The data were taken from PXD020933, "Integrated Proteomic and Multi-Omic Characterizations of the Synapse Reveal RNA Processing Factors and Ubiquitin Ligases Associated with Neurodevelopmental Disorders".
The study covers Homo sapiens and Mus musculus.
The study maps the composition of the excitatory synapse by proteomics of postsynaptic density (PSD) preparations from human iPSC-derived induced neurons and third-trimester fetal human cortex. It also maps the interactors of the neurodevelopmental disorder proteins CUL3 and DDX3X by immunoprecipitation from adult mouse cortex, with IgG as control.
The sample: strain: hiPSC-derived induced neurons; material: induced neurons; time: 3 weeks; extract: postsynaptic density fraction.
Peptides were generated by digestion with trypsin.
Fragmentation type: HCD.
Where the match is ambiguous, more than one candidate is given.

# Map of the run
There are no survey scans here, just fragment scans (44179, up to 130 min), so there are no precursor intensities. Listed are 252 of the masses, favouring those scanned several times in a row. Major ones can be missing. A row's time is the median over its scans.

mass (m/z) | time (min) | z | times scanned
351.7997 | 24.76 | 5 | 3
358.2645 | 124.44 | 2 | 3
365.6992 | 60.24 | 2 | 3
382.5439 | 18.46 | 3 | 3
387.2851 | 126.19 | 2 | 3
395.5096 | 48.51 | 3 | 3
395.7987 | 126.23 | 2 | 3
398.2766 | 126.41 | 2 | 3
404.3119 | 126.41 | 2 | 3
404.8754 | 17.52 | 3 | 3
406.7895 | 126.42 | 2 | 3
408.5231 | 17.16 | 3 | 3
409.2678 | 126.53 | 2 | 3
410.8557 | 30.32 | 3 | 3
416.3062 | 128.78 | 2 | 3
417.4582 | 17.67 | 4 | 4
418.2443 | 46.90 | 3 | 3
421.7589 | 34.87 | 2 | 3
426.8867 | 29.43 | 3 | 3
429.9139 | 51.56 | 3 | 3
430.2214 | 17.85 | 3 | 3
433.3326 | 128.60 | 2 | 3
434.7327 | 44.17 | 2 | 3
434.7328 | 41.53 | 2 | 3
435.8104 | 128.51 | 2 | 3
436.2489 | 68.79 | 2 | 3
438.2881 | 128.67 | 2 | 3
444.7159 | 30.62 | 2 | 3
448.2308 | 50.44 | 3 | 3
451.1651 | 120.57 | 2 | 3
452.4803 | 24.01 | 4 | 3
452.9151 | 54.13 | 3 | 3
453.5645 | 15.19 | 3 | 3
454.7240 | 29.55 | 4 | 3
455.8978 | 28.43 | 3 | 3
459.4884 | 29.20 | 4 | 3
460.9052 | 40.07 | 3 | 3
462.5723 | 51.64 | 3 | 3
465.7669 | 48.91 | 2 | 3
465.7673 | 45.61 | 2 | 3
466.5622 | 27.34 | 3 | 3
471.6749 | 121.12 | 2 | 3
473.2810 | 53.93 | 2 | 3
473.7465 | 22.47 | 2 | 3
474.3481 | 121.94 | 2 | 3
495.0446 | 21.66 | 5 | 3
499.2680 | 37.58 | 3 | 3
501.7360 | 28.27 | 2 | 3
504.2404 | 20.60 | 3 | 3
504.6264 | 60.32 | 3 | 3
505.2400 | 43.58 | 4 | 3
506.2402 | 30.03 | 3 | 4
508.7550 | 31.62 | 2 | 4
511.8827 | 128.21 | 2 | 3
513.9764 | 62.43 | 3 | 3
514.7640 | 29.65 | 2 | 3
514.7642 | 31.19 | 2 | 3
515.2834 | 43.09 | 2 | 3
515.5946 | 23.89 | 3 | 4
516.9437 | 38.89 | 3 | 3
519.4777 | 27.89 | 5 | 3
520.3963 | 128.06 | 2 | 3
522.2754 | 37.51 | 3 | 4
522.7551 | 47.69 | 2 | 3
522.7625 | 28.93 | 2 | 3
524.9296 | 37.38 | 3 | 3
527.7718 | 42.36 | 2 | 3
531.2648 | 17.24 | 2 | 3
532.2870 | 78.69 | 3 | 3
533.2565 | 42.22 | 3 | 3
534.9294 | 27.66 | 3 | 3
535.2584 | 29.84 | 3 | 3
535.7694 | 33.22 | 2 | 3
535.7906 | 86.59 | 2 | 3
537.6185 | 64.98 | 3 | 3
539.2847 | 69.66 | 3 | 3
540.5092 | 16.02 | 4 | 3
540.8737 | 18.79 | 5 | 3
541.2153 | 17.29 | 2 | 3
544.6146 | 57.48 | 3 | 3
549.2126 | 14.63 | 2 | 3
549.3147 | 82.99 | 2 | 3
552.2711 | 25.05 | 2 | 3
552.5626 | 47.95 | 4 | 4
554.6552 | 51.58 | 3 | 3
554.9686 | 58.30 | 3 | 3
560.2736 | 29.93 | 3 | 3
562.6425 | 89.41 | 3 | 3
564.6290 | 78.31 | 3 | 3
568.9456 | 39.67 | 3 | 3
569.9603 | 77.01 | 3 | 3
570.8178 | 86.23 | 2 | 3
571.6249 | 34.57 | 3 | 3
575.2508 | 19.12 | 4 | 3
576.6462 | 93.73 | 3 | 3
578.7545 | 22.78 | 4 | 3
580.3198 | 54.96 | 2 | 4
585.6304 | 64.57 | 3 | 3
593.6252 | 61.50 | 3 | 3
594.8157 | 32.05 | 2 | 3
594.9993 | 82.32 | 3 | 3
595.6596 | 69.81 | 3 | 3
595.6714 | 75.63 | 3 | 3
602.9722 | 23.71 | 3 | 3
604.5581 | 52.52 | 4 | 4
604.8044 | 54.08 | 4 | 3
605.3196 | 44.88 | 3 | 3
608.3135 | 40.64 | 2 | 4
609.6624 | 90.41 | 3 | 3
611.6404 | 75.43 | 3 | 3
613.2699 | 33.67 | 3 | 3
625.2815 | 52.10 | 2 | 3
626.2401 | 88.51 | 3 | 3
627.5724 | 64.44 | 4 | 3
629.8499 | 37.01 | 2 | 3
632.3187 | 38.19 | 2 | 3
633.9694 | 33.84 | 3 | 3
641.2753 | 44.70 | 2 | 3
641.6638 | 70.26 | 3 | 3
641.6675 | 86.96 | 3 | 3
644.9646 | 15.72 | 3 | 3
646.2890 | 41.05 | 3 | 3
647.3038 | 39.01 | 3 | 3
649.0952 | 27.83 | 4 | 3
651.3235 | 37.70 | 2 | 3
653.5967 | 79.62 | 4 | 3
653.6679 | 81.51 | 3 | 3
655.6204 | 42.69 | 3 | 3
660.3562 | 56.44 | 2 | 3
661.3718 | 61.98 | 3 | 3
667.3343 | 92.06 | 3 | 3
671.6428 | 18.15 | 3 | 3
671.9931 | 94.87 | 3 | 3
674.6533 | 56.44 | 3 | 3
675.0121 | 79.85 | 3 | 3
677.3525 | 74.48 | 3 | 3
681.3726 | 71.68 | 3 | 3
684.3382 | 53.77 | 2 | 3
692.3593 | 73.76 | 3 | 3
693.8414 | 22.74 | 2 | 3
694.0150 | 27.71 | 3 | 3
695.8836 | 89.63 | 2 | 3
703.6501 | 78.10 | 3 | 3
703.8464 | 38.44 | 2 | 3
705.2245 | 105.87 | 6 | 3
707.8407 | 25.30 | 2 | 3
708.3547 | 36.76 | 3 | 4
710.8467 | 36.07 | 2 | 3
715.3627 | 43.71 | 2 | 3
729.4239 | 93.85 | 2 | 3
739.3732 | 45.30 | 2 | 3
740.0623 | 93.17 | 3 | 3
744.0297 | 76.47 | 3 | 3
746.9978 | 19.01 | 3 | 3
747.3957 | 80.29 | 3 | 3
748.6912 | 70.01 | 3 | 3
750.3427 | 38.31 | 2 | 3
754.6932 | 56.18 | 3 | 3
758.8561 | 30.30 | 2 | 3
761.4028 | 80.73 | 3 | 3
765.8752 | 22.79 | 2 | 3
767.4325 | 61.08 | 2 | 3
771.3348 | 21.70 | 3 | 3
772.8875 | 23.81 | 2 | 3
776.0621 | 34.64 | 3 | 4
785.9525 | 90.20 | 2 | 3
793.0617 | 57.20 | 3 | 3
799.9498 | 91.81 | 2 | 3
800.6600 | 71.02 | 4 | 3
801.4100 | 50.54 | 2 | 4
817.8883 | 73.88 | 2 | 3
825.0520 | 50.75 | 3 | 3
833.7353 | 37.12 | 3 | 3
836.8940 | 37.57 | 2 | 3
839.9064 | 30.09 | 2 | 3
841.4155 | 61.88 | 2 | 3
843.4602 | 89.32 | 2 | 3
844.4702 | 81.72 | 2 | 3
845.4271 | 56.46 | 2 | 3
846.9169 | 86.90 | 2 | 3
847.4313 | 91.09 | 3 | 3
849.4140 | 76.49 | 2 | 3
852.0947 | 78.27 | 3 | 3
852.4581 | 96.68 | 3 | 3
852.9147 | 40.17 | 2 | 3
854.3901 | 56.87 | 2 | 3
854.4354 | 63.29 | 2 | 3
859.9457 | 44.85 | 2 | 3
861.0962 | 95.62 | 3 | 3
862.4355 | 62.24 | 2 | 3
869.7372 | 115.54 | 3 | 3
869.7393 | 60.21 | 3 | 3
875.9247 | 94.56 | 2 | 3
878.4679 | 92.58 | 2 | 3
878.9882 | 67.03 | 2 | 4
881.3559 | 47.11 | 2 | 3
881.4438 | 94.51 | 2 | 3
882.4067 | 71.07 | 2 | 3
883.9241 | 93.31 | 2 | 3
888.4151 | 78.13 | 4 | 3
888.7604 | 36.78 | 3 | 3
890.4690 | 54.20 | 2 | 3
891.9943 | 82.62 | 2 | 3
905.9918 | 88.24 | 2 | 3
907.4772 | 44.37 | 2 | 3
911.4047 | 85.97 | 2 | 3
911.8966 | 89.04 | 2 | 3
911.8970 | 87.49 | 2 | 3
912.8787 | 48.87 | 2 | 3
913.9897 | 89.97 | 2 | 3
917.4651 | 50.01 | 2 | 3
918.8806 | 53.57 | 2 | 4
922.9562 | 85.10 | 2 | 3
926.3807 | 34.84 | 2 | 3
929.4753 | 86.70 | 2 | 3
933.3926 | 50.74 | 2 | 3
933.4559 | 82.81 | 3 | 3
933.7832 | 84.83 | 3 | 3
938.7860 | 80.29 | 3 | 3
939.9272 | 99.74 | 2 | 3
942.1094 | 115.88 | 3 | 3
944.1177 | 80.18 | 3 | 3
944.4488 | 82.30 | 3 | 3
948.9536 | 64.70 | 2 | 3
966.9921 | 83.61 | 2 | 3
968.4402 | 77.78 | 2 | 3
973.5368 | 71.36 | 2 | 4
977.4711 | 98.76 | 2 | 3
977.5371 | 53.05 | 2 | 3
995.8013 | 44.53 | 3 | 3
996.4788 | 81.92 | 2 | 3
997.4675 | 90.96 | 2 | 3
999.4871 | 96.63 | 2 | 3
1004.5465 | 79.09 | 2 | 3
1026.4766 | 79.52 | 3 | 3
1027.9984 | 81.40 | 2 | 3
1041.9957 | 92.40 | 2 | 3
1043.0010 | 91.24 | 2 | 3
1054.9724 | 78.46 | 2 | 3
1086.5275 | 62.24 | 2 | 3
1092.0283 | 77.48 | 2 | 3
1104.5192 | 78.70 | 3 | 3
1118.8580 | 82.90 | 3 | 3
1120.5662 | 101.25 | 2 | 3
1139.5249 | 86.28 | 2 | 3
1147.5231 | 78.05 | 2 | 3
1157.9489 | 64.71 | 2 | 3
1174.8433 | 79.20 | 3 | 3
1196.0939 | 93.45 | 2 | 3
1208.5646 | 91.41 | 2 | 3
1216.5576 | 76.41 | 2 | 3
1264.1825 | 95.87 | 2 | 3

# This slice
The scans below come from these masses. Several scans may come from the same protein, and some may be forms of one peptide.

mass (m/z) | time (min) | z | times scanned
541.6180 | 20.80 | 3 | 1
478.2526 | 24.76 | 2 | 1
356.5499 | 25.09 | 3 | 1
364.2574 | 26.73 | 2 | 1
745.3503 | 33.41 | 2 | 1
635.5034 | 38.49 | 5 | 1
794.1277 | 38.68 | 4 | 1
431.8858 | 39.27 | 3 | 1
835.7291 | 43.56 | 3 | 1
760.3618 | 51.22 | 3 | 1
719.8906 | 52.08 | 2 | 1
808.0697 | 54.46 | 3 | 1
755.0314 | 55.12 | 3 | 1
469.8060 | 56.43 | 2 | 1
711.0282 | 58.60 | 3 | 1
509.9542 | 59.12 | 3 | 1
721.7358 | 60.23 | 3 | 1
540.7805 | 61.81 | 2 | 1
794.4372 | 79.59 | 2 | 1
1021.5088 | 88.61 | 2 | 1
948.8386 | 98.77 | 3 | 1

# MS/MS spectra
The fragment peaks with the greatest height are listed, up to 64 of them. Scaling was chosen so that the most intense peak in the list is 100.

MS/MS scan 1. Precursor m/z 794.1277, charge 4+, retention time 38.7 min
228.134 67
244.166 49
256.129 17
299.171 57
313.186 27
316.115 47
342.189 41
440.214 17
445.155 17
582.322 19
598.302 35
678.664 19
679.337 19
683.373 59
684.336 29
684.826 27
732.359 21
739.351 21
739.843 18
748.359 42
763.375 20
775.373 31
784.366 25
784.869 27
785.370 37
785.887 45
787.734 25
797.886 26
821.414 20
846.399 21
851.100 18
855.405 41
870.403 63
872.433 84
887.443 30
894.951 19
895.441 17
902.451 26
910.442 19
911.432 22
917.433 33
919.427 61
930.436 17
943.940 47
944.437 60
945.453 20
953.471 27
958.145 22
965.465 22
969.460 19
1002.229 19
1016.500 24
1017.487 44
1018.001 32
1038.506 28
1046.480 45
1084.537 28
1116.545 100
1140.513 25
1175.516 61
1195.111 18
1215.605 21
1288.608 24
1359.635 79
Best hit: (ac)-SGEENPASKPTPVQDVQGDGRWM(ox)SLHHR (0.90)
From: Platelet-activating factor acetylhydrolase IB subunit alpha1 (PAFAH1B3, Q15102)
Annotation:
1116.55 y19 2+
872.43 y23 3+
919.43 y15 2+
316.12 b3
1017.49 y17 2+
748.36 y12 2+
855.41 y14 2+
598.30 y9 2+
684.34 y11 2+
1084.54 y19-CH4SO 2+
953.47 y25 3+
313.19 internal-SKP
797.89 y13 2+
1140.51 b11
739.35 y12-H2O 2+
846.40 y14-H2O 2+
1215.61 y21-NH3 2+
678.66 y17 3+
582.32 internal-PASKPT
910.44 y24 3+
739.84 y12-NH3 2+
445.16 b4
440.21 internal-PVQD
256.13 internal-PAS
Likely also present: VQALEEANNDLENK, 2+, precursor 793.89. Ions: b2 228.13, b3 299.17, y6 732.36, y8 917.43, b9 969.46, y9 1046.48, y10 1175.52, y11 1288.61, y12 1359.64

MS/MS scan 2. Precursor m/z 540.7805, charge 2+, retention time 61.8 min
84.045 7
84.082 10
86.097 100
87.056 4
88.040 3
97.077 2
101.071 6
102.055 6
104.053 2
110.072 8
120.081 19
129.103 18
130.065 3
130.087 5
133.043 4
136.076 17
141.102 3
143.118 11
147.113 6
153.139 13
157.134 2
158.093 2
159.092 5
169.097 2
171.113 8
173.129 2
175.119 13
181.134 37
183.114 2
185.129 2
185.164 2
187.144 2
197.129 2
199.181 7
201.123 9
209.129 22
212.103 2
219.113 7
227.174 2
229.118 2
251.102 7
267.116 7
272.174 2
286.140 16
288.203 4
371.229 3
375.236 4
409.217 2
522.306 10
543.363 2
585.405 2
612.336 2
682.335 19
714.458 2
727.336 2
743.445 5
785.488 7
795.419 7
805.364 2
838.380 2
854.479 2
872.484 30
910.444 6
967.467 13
Best hit: LGDIC(cam)FSLR (0.99)
From: Synaptotagmin-1 (SYT1, P21579) (or a close relative)
Annotation:
86.10 immonium L/I
682.34 y5
120.08 immonium F
286.14 b3
175.12 y1
967.47 y8
143.12 a2
522.31 y4
201.12 internal-SL
171.11 b2
795.42 y6
910.44 y7
375.24 y3
133.04 immonium C(cam)
288.20 y2
88.04 immonium D
173.13 internal-SL-CO
158.09 y1-NH3
229.12 internal-DI
183.11 internal-SL-H2O

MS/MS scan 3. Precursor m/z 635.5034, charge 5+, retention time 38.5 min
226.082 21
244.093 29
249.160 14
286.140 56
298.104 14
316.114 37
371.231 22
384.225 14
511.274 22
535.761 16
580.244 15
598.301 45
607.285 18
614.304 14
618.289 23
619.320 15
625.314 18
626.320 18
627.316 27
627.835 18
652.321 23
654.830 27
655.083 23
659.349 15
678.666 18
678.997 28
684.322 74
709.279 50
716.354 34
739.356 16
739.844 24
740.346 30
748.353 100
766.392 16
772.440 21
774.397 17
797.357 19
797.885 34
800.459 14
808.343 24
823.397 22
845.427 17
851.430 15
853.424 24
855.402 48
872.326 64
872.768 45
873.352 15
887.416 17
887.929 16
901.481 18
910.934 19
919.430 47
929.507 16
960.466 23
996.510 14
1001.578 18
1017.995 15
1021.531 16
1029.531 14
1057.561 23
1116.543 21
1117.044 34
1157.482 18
The same neutral mass as scan 1, at another charge and at about the same time. Shared peaks include scan 1's y9 2+, y11 2+, y12 2+, y13 2+, y14 2+, y15 2+, y17 3+ and y19 2+.
Best hit: (ac)-SGEENPASKPTPVQDVQGDGRWM(ox)SLHHR (0.90)
From: Platelet-activating factor acetylhydrolase IB subunit alpha1 (PAFAH1B3, Q15102)
Annotation:
748.35 y12 2+
684.32 y11 2+
709.28 b7-H2O
855.40 y14 2+
919.43 y15 2+
598.30 y9 2+
316.11 b3
1117.04 y19 2+ isotope
797.89 y13 2+
716.35 y12-CH4SO 2+
740.35 y12-NH3 2+ isotope
679.00 y17 3+ isotope
739.84 y12-NH3 2+
960.47 y16-NH3 2+
652.32 y11-CH4SO 2+
823.40 y14-CH4SO 2+
1116.54 y19 2+
678.67 y17 3+
739.36 y12-H2O 2+
384.23 internal-PASK
298.10 b3-H2O

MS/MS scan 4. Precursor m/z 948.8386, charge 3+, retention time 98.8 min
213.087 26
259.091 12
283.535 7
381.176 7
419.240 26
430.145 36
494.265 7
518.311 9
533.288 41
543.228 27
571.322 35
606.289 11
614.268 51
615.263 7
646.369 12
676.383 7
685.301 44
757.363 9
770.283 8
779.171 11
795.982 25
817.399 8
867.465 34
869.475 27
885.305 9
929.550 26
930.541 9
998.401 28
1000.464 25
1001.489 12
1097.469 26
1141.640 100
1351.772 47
Best hit: GPVYTEQPGAPAPDLPLPDGLLQVPFR (0.90)
From: Delta-like protein 3 (DLL3, Q9NYJ7)
Annotation:
1141.64 y10
1351.77 y12
571.32 y10 2+
419.24 y3
929.55 y8
1000.46 b10
646.37 y5
518.31 y4
757.36 b7-H2O
381.18 internal-PAPD
676.38 y12 2+

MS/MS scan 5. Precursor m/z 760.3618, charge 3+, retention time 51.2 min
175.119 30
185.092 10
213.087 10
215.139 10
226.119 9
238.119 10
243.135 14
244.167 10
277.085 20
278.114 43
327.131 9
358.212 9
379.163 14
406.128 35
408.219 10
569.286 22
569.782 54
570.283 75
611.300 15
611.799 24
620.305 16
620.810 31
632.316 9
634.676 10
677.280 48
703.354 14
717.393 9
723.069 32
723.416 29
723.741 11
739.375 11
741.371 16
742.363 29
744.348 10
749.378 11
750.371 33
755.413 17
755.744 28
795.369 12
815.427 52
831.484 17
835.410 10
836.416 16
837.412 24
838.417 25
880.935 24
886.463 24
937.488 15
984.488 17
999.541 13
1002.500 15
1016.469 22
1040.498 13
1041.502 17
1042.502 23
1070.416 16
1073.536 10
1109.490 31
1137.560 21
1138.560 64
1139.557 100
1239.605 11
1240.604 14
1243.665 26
Best hit: M(ox)EEIC(cam)GGDKPFLAPNDLQTK (0.90)
From: Atlastin-1 (ATL1, Q8WXF7)
Annotation:
815.43 y7
406.13 b3
1243.67 y11
880.94 y16 2+
886.46 y8
1016.47 b18 2+
277.09 b2
937.49 y17 2+
999.54 y9
213.09 b2-CH4SO
408.22 y7 2+
358.21 y3-H2O

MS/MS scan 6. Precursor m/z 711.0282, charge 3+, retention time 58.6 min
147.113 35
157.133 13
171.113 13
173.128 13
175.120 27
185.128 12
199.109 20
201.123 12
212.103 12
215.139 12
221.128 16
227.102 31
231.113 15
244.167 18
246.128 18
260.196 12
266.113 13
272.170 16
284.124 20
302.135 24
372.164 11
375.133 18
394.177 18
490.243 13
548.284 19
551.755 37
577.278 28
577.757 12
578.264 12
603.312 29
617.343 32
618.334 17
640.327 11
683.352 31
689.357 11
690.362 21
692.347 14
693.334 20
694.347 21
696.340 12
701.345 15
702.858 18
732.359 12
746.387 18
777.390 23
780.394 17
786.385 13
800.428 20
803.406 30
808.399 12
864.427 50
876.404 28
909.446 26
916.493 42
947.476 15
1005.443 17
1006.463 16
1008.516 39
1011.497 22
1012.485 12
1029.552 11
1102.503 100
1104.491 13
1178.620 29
Best hit: AVGKDNFALIPEGTN(deam)GIEER (0.85); alternatively anything else (0.15)
From: Dihydropyrimidinase-related protein 4 (DPYSL4, O14531)
Annotation:
1102.50 y10
916.49 b9
551.76 y10 2+
803.41 b8
603.31 y5
876.40 y8
175.12 y1
284.12 internal-PEG
1005.44 y9
171.11 b2
786.39 b8-NH3
266.11 internal-PEG-H2O
732.36 b7

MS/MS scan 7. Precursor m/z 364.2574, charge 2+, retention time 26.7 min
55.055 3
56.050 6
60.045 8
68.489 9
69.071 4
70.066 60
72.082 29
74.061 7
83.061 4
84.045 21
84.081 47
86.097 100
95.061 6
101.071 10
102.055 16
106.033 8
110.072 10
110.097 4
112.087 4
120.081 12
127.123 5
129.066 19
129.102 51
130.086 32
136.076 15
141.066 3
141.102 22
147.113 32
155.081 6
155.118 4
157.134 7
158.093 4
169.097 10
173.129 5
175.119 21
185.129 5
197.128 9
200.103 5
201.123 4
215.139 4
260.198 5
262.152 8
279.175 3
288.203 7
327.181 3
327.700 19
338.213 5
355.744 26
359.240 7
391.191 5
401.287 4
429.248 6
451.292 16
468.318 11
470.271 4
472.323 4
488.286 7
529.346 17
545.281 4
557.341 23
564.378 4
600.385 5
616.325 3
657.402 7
Best hit: AGIILLK (0.85); alternatively anything else (0.15)
From: Obg-like ATPase 1 (Ola1, B1AYJ9, Mus musculus)
Annotation:
86.10 immonium L/I
129.10 y1-H2O
84.08 immonium K-NH3
147.11 y1
130.09 y1-NH3
355.74 parent-NH3 2+
129.07 b2
468.32 b5
101.07 a2
260.20 y2
Likely also present: AGAGALLR, 2+, precursor 364.72. Ions: y1 175.12, b3 200.10, y2 288.20, y3 401.29, y4 472.32, y5 529.35, y6 600.39, y7 657.40

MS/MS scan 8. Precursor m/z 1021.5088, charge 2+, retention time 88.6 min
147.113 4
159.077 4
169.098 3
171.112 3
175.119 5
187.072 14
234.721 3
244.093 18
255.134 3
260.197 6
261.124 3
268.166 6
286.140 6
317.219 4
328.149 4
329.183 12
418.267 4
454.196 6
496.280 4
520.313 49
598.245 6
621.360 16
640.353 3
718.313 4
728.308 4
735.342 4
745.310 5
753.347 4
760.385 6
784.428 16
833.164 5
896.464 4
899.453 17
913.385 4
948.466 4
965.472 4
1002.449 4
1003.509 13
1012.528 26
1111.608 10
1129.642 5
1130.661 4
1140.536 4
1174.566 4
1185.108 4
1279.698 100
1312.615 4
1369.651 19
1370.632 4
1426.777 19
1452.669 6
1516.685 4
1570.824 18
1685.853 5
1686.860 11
Best hit: GEGLDGSFPAVIDYTPYLK (0.99)
From: RUN domain-containing protein 3B (RUNDC3B, Q96NL0)
Annotation:
1279.70 y11
520.31 y4
1012.53 y8
1426.78 y12
244.09 b3
1570.82 y14
899.45 y7
621.36 y5
784.43 y6
187.07 b2
1111.61 y9
286.14 internal-GLD
454.20 b5-H2O
598.25 b7-H2O
260.20 y2
268.17 internal-PAV
1685.85 y15
745.31 b8-H2O
159.08 a2
496.28 internal-PAVID
147.11 y1
261.12 internal-PY
640.35 y11 2+
169.10 internal-PA
171.11 internal-GL

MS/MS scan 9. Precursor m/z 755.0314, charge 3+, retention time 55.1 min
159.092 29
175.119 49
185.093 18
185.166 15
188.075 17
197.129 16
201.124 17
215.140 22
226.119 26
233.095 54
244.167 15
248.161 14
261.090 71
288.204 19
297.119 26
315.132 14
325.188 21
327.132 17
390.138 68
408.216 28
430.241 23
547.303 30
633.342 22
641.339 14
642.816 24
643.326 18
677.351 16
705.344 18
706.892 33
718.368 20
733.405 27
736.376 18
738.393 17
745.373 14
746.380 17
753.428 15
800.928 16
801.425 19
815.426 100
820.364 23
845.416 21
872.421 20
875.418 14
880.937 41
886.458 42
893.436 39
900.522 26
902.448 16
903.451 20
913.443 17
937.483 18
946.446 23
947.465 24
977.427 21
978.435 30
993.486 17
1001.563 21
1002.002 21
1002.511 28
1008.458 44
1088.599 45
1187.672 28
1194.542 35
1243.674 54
Relative to scan 5, this peptide measures about 15.99 Da lighter. Recurring here: that scan's y7, y7 2+, y8, y11, y16 2+ and y17 2+. Moved by the same mass, divided by the ion's charge: scan 5's b2 to 261.09, b3 to 390.14, b18 2+ to 1008.46.
Best hit: MEEIC(cam)GGDKPFLAPNDLQTK (0.90)
From: Atlastin-1 (ATL1, Q8WXF7)
Annotation:
815.43 y7
261.09 b2
390.14 b3
233.10 a2
1243.67 y11
1008.46 b18 2+
886.46 y8
880.94 y16 2+
408.22 y7 2+
1002.51 y18 2+ isotope
1002.00 y18 2+
872.42 y16-NH3 2+
718.37 y6
801.43 y15 2+ isotope
937.48 y17 2+
993.49 y18-NH3 2+
327.13 internal-PND
800.93 y15 2+
248.16 y2

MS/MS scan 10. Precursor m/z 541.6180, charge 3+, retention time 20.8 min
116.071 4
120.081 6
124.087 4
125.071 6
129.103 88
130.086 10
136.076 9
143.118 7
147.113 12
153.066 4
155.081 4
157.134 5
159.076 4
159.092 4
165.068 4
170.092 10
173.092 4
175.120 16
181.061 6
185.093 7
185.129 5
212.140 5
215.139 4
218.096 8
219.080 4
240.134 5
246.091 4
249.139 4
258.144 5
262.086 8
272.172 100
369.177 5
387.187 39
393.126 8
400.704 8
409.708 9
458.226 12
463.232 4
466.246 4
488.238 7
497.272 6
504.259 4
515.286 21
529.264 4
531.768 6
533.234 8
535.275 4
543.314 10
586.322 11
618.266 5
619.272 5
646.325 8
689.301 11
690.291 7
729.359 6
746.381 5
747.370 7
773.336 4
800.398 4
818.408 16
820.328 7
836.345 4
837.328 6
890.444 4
Best hit: EKEKTAMLVHHSGR (0.98)
From: Leucine rich repeat containing 37A (Lrrc37a, B1AWG4, Mus musculus)
Annotation:
387.19 b3
515.29 b4
818.41 b7
175.12 y1
409.71 b7 2+
400.70 b7-H2O 2+
185.09 b3-H2O 2+
497.27 b4-H2O
258.14 b2
240.13 b2-H2O
369.18 b3-H2O
466.25 b8 2+
800.40 b7-H2O
504.26 y9 2+
249.14 b4-H2O 2+

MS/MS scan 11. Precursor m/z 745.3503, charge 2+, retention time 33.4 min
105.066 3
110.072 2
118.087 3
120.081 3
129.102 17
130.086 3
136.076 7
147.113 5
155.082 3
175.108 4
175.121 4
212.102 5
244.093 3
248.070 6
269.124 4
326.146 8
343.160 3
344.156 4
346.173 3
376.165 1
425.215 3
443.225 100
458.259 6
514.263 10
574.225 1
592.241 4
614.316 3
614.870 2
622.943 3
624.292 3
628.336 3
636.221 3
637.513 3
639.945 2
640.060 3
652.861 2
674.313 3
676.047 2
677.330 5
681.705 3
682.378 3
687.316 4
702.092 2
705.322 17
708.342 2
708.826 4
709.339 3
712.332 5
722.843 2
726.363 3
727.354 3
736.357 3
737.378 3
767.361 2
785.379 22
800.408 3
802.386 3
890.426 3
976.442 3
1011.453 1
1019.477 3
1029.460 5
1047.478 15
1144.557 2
Best hit: SC(cam)KSELPSSAPGGGGV (0.99)
From: FXYD domain-containing ion transport regulator 7 (FXYD7, P58549)
Annotation:
443.23 y6
785.38 y10
705.32 b6
1047.48 b10
514.26 y7
326.15 internal-PGGGG
248.07 b2
458.26 internal-KSEL
1029.46 b10-H2O
677.33 a6
212.10 internal-PGG
269.12 internal-PGGG
687.32 b6-H2O
592.24 b5
175.11 y2
155.08 internal-PG
118.09 y1
1019.48 a10
346.17 y5
343.16 internal-PSSA
976.44 b9
376.17 b3
574.23 b5-H2O

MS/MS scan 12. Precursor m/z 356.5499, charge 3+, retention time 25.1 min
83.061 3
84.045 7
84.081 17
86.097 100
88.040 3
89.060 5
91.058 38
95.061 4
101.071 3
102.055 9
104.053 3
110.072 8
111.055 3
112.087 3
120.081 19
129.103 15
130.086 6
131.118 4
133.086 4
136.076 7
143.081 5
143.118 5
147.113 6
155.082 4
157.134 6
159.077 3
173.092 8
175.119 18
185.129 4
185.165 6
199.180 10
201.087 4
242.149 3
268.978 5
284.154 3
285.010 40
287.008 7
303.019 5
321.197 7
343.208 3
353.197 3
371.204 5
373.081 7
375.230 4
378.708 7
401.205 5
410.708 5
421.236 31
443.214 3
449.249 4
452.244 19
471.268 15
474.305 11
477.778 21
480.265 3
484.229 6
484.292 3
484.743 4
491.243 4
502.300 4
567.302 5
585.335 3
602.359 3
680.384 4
Best hit: LLVRDPAQR (0.95)
From: Serine/threonine-protein kinase PAK 4 (PAK4, O96013)
Annotation:
86.10 immonium L/I
421.24 y7 2+
477.78 y8 2+
175.12 y1
471.27 y4
199.18 a2
84.05 immonium Q-NH3
371.20 internal-VRD
112.09 immonium R-NH3
88.04 immonium D
101.07 immonium Q

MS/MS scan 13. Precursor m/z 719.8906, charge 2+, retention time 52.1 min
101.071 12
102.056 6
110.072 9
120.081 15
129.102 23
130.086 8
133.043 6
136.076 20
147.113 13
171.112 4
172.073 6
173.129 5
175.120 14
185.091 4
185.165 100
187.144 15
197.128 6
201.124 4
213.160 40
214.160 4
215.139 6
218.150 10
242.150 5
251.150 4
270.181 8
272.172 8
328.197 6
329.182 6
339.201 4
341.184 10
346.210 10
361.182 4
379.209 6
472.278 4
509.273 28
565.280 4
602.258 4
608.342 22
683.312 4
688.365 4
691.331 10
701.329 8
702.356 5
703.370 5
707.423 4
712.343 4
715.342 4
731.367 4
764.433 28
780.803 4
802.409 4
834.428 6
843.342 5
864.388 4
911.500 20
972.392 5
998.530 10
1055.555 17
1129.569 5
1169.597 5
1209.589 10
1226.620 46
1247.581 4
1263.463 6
Best hit: VIGNGSFGVVYQAK (0.99)
From: Glycogen synthase kinase-3 beta (GSK3B, P49841)
Annotation:
185.17 a2
1226.62 y12
213.16 b2
509.27 y4
764.43 y7
129.10 y1-H2O
608.34 y5
911.50 y8
136.08 immonium Y
1055.56 y10
120.08 immonium F
147.11 y1
101.07 immonium Q
218.15 y2
1209.59 y12-NH3
346.21 y3
998.53 y9
130.09 y1-NH3
270.18 b3
329.18 y3-NH3
172.07 internal-GN
328.20 y3-H2O
1169.60 y11
201.12 y2-NH3
171.11 internal-IG
715.34 b8-NH3

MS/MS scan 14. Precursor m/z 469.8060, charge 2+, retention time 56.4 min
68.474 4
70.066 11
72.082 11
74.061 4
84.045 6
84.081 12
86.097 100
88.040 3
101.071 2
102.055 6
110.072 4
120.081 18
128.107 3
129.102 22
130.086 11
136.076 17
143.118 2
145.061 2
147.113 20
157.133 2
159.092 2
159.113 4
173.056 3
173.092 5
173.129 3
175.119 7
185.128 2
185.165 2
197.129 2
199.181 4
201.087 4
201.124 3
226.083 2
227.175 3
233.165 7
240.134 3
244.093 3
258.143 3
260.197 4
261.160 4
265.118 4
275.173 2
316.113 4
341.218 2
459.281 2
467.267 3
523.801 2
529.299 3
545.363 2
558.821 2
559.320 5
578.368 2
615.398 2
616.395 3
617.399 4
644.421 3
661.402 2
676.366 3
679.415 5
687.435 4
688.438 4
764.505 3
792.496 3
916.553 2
Best hit: LNLVAPAIK (0.40); alternatively anything else (0.60)
From: Acidic amino acid decarboxylase GADL1 (GADL1, Q6ZQY3), if the peptide is right
Annotation:
86.10 immonium L/I
129.10 y1-H2O
147.11 y1
84.08 immonium K-NH3
130.09 y1-NH3
72.08 immonium V
70.07 immonium P
679.42 b7
260.20 y2
764.51 a8
792.50 b8
240.13 internal-APA
661.40 b7-H2O
157.13 internal-AI-CO
341.22 b3
185.13 internal-AI

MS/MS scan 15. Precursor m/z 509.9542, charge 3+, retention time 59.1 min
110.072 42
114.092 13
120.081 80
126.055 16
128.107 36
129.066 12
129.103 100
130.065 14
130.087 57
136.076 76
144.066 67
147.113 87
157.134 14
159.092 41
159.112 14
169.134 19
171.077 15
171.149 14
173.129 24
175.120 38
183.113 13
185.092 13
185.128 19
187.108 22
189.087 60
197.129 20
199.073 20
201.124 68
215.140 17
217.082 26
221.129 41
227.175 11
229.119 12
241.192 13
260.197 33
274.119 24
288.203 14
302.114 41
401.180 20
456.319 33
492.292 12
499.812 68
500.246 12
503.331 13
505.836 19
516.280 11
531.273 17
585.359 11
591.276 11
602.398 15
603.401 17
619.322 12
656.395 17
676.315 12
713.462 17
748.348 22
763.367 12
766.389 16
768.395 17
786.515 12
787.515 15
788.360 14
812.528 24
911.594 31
Best hit: DTDWVVVKEPVIK (0.99)
From: Phosphatidylinositol 4-kinase type 2-alpha (PI4K2A, Q9BTU6)
Annotation:
129.10 y1-H2O
147.11 y1
189.09 a2
130.09 y1-NH3
159.09 immonium W
456.32 y4
260.20 y2
911.59 y8
217.08 b2
812.53 y7
401.18 internal-DWV
199.07 b2-H2O
505.84 y9 2+
656.40 y11 2+
713.46 y6
585.36 y5

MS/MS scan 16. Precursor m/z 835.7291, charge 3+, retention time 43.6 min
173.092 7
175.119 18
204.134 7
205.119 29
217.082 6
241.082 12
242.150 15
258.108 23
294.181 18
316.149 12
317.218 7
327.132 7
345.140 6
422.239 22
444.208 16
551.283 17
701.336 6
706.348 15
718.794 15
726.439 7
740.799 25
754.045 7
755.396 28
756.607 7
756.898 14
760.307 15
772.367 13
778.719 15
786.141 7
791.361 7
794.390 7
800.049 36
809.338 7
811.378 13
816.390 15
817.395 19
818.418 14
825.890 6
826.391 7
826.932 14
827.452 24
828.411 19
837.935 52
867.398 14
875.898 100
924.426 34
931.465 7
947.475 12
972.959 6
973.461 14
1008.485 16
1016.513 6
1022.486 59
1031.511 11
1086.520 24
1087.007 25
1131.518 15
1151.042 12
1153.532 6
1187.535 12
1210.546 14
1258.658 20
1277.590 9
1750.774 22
Best hit: ATGDETGAKVERADGYEPPVQESV (0.90)
From: Small ribosomal subunit protein eS1 (RPS3A, P61247)
Annotation:
875.90 b17 2+
1022.49 b20 2+
924.43 b18 2+
205.12 y2
755.40 y7
1086.52 b21 2+
1750.77 b17
422.24 internal-PPVQ
294.18 internal-PPV
551.28 internal-PPVQE
444.21 y4-H2O
973.46 b19 2+ isotope
811.38 b16 2+
316.15 y3-H2O
1151.04 b22 2+
173.09 b2
327.13 b4-H2O
972.96 b19 2+
1016.51 y19 2+
701.34 b14 2+
345.14 b4

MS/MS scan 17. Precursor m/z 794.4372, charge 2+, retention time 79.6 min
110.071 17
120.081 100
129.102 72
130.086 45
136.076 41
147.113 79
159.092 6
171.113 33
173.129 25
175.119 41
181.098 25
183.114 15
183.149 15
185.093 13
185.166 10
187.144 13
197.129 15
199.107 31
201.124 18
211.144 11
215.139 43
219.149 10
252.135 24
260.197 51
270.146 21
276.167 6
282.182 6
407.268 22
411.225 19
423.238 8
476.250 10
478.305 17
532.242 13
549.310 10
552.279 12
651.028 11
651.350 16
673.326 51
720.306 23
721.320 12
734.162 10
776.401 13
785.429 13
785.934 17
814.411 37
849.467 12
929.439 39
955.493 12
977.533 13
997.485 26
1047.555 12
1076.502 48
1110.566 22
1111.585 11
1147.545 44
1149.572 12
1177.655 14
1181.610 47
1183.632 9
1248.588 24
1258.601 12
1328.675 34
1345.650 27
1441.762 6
Best hit: (+26)-RIESLNEEIAFLK (0.40); alternatively anything else (0.60)
From: Desmin (DES, P17661), if the peptide is right
Annotation:
120.08 immonium F
147.11 y1
129.10 y1-H2O
260.20 y2
1181.61 b10
130.09 y1-NH3
1328.68 b11
997.49 b8
1110.57 b9
407.27 y3
785.93 parent-NH3 2+
478.31 y4
785.43 parent-H2O 2+
849.47 y7
1441.76 b12

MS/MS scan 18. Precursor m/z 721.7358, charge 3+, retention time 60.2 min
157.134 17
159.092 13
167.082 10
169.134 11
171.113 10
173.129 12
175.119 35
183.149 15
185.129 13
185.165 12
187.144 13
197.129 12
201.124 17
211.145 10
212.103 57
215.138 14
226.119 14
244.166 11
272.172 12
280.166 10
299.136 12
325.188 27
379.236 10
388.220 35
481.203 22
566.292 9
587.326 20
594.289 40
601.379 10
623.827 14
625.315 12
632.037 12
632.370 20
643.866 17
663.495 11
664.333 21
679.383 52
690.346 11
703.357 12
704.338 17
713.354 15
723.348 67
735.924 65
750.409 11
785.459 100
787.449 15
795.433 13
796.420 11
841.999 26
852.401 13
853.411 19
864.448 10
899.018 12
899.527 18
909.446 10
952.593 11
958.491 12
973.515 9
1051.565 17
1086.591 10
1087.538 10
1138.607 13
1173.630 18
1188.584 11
Best hit: (pyro)-QASPNIVIALSGNKADLANKR (0.99)
From: Ras-related protein Rab-5A (RAB5A, P20339)
Annotation:
785.46 y15 2+
735.92 y14 2+
679.38 y13 2+
594.29 b6
175.12 y1
325.19 internal-PNI
842.00 y16 2+
481.20 b5
587.33 y11 2+
632.37 y18 3+ isotope
899.53 y17 2+ isotope
1173.63 y11
643.87 y12 2+
787.45 y7
299.14 internal-SPN
632.04 y18 3+
899.02 y17 2+
601.38 y5
1086.59 y10
566.29 a6

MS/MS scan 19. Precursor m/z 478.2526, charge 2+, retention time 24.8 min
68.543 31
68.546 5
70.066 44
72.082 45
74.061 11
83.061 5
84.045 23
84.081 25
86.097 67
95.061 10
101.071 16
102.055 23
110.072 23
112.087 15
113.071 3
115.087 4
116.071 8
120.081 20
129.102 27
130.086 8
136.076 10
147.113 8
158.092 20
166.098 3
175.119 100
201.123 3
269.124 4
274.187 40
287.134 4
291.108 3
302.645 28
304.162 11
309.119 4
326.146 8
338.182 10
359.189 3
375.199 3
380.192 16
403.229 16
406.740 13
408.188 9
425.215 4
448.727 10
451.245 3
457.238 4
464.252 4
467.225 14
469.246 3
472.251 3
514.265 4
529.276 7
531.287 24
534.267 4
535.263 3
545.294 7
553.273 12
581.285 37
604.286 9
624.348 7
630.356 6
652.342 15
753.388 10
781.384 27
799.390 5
Best hit: (+26)-ANNVQEVR (0.75); alternatively anything else (0.25)
From: Mitochondrial disaggregase (Clpb, Q60649, Mus musculus), if the peptide is right
Annotation:
175.12 y1
72.08 immonium V
70.07 a1
274.19 y2
781.38 b7
531.29 y4
84.05 immonium E-H2O
102.06 immonium E
158.09 y1-NH3
403.23 y3
101.07 immonium Q
112.09 immonium R-NH3
553.27 b5
753.39 a7
408.19 b4-NH3
326.15 b3
630.36 y5
425.22 b4
514.27 y4-NH3
309.12 b3-NH3
535.26 b5-H2O
469.25 parent-H2O 2+

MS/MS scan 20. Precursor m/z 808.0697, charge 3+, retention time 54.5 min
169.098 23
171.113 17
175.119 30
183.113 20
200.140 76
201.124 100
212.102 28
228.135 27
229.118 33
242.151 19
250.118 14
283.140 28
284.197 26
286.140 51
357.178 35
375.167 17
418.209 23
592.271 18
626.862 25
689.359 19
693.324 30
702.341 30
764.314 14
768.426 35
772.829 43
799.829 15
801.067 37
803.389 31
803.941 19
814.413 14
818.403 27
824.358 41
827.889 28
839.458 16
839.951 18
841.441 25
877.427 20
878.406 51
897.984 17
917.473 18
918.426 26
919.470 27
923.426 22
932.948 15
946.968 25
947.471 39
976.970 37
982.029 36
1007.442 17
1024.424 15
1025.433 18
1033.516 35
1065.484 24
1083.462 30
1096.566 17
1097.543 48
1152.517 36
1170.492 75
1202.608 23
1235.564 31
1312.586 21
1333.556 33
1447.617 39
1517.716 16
Best hit: DLGALAQVHAEN(deam)GDIVEEEQKR (0.90)
From: Dihydropyrimidinase-related protein 4 (DPYSL4, O14531)
Annotation:
201.12 a2
286.14 b3
1097.54 y20 2+
976.97 y17 2+
1033.52 y18 2+
357.18 b4
768.43 b8
229.12 b2
175.12 y1
827.89 y14 2+
818.40 y6
1202.61 y10
923.43 b18-NH3 2+
877.43 y15 2+
689.36 y5
242.15 internal-LGA
917.47 y7
1517.72 y13
932.95 y16-NH3 2+

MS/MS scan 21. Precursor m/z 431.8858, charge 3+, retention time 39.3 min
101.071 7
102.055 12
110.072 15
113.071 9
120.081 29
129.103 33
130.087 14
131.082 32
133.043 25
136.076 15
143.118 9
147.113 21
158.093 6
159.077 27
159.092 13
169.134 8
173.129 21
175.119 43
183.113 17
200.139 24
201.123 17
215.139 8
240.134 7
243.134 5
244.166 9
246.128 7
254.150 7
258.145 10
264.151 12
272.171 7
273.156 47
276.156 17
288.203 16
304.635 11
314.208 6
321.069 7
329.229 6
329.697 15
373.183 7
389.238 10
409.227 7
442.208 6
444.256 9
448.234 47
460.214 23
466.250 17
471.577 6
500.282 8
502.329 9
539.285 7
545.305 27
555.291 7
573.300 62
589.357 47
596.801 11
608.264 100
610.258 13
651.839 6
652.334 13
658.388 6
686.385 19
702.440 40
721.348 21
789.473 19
Best hit: TDRSILC(cam)C(cam)LR (0.99)
From: Prostaglandin E synthase 3 (PTGES3, Q15185)
Annotation:
608.26 y4
573.30 b5
448.23 y3
175.12 y1
545.31 a5
133.04 immonium C(cam)
460.21 b4
721.35 y5
686.39 b6
288.20 y2
596.80 y9 2+
304.64 y4 2+
373.18 b3
555.29 b5-H2O
539.29 y8 2+
658.39 a6
442.21 b4-H2O
158.09 y1-NH3
314.21 internal-SIL

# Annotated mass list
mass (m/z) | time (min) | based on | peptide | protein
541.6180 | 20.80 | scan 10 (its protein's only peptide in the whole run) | EKEKTAMLVHHSGR | Lrrc37a (rests on one peptide)
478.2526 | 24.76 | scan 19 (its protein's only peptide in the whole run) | (+26)-ANNVQEVR (uncertain) | Clpb, if the peptide is right (rests on one peptide)
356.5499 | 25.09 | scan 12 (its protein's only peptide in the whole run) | LLVRDPAQR | PAK4 (rests on one peptide)
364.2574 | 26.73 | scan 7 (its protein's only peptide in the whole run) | AGIILLK | Ola1 (rests on one peptide)
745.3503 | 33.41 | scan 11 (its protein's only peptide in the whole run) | SC(cam)KSELPSSAPGGGGV | FXYD7 (rests on one peptide)
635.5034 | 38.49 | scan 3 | (ac)-SGEENPASKPTPVQDVQGDGRWM(ox)SLHHR | PAFAH1B3
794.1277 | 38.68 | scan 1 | (ac)-SGEENPASKPTPVQDVQGDGRWM(ox)SLHHR | PAFAH1B3
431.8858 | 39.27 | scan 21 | TDRSILC(cam)C(cam)LR | PTGES3
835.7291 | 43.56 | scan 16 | ATGDETGAKVERADGYEPPVQESV | RPS3A
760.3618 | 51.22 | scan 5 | M(ox)EEIC(cam)GGDKPFLAPNDLQTK | ATL1
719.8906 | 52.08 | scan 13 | VIGNGSFGVVYQAK | GSK3B
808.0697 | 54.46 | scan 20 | DLGALAQVHAEN(deam)GDIVEEEQKR | DPYSL4
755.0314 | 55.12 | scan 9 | MEEIC(cam)GGDKPFLAPNDLQTK | ATL1
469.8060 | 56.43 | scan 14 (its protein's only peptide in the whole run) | LNLVAPAIK (only a guess) | GADL1, if the peptide is right (rests on one peptide)
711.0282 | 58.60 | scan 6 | AVGKDNFALIPEGTN(deam)GIEER | DPYSL4
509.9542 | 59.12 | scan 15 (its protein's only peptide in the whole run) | DTDWVVVKEPVIK | PI4K2A (rests on one peptide)
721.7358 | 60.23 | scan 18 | (pyro)-QASPNIVIALSGNKADLANKR | RAB5A
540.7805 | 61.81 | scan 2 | LGDIC(cam)FSLR | SYT1 (or a close relative)
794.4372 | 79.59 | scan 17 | (+26)-RIESLNEEIAFLK (only a guess) | DES, if the peptide is right
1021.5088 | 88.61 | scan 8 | GEGLDGSFPAVIDYTPYLK | RUNDC3B
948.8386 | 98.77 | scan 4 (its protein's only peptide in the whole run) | GPVYTEQPGAPAPDLPLPDGLLQVPFR | DLL3 (rests on one peptide)

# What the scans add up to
- Scans 6 and 20: 2 peptides of Dihydropyrimidinase-related protein 4 (DPYSL4, O14531). These scans cover residues 190-211 and 342-361 of its 572 residues.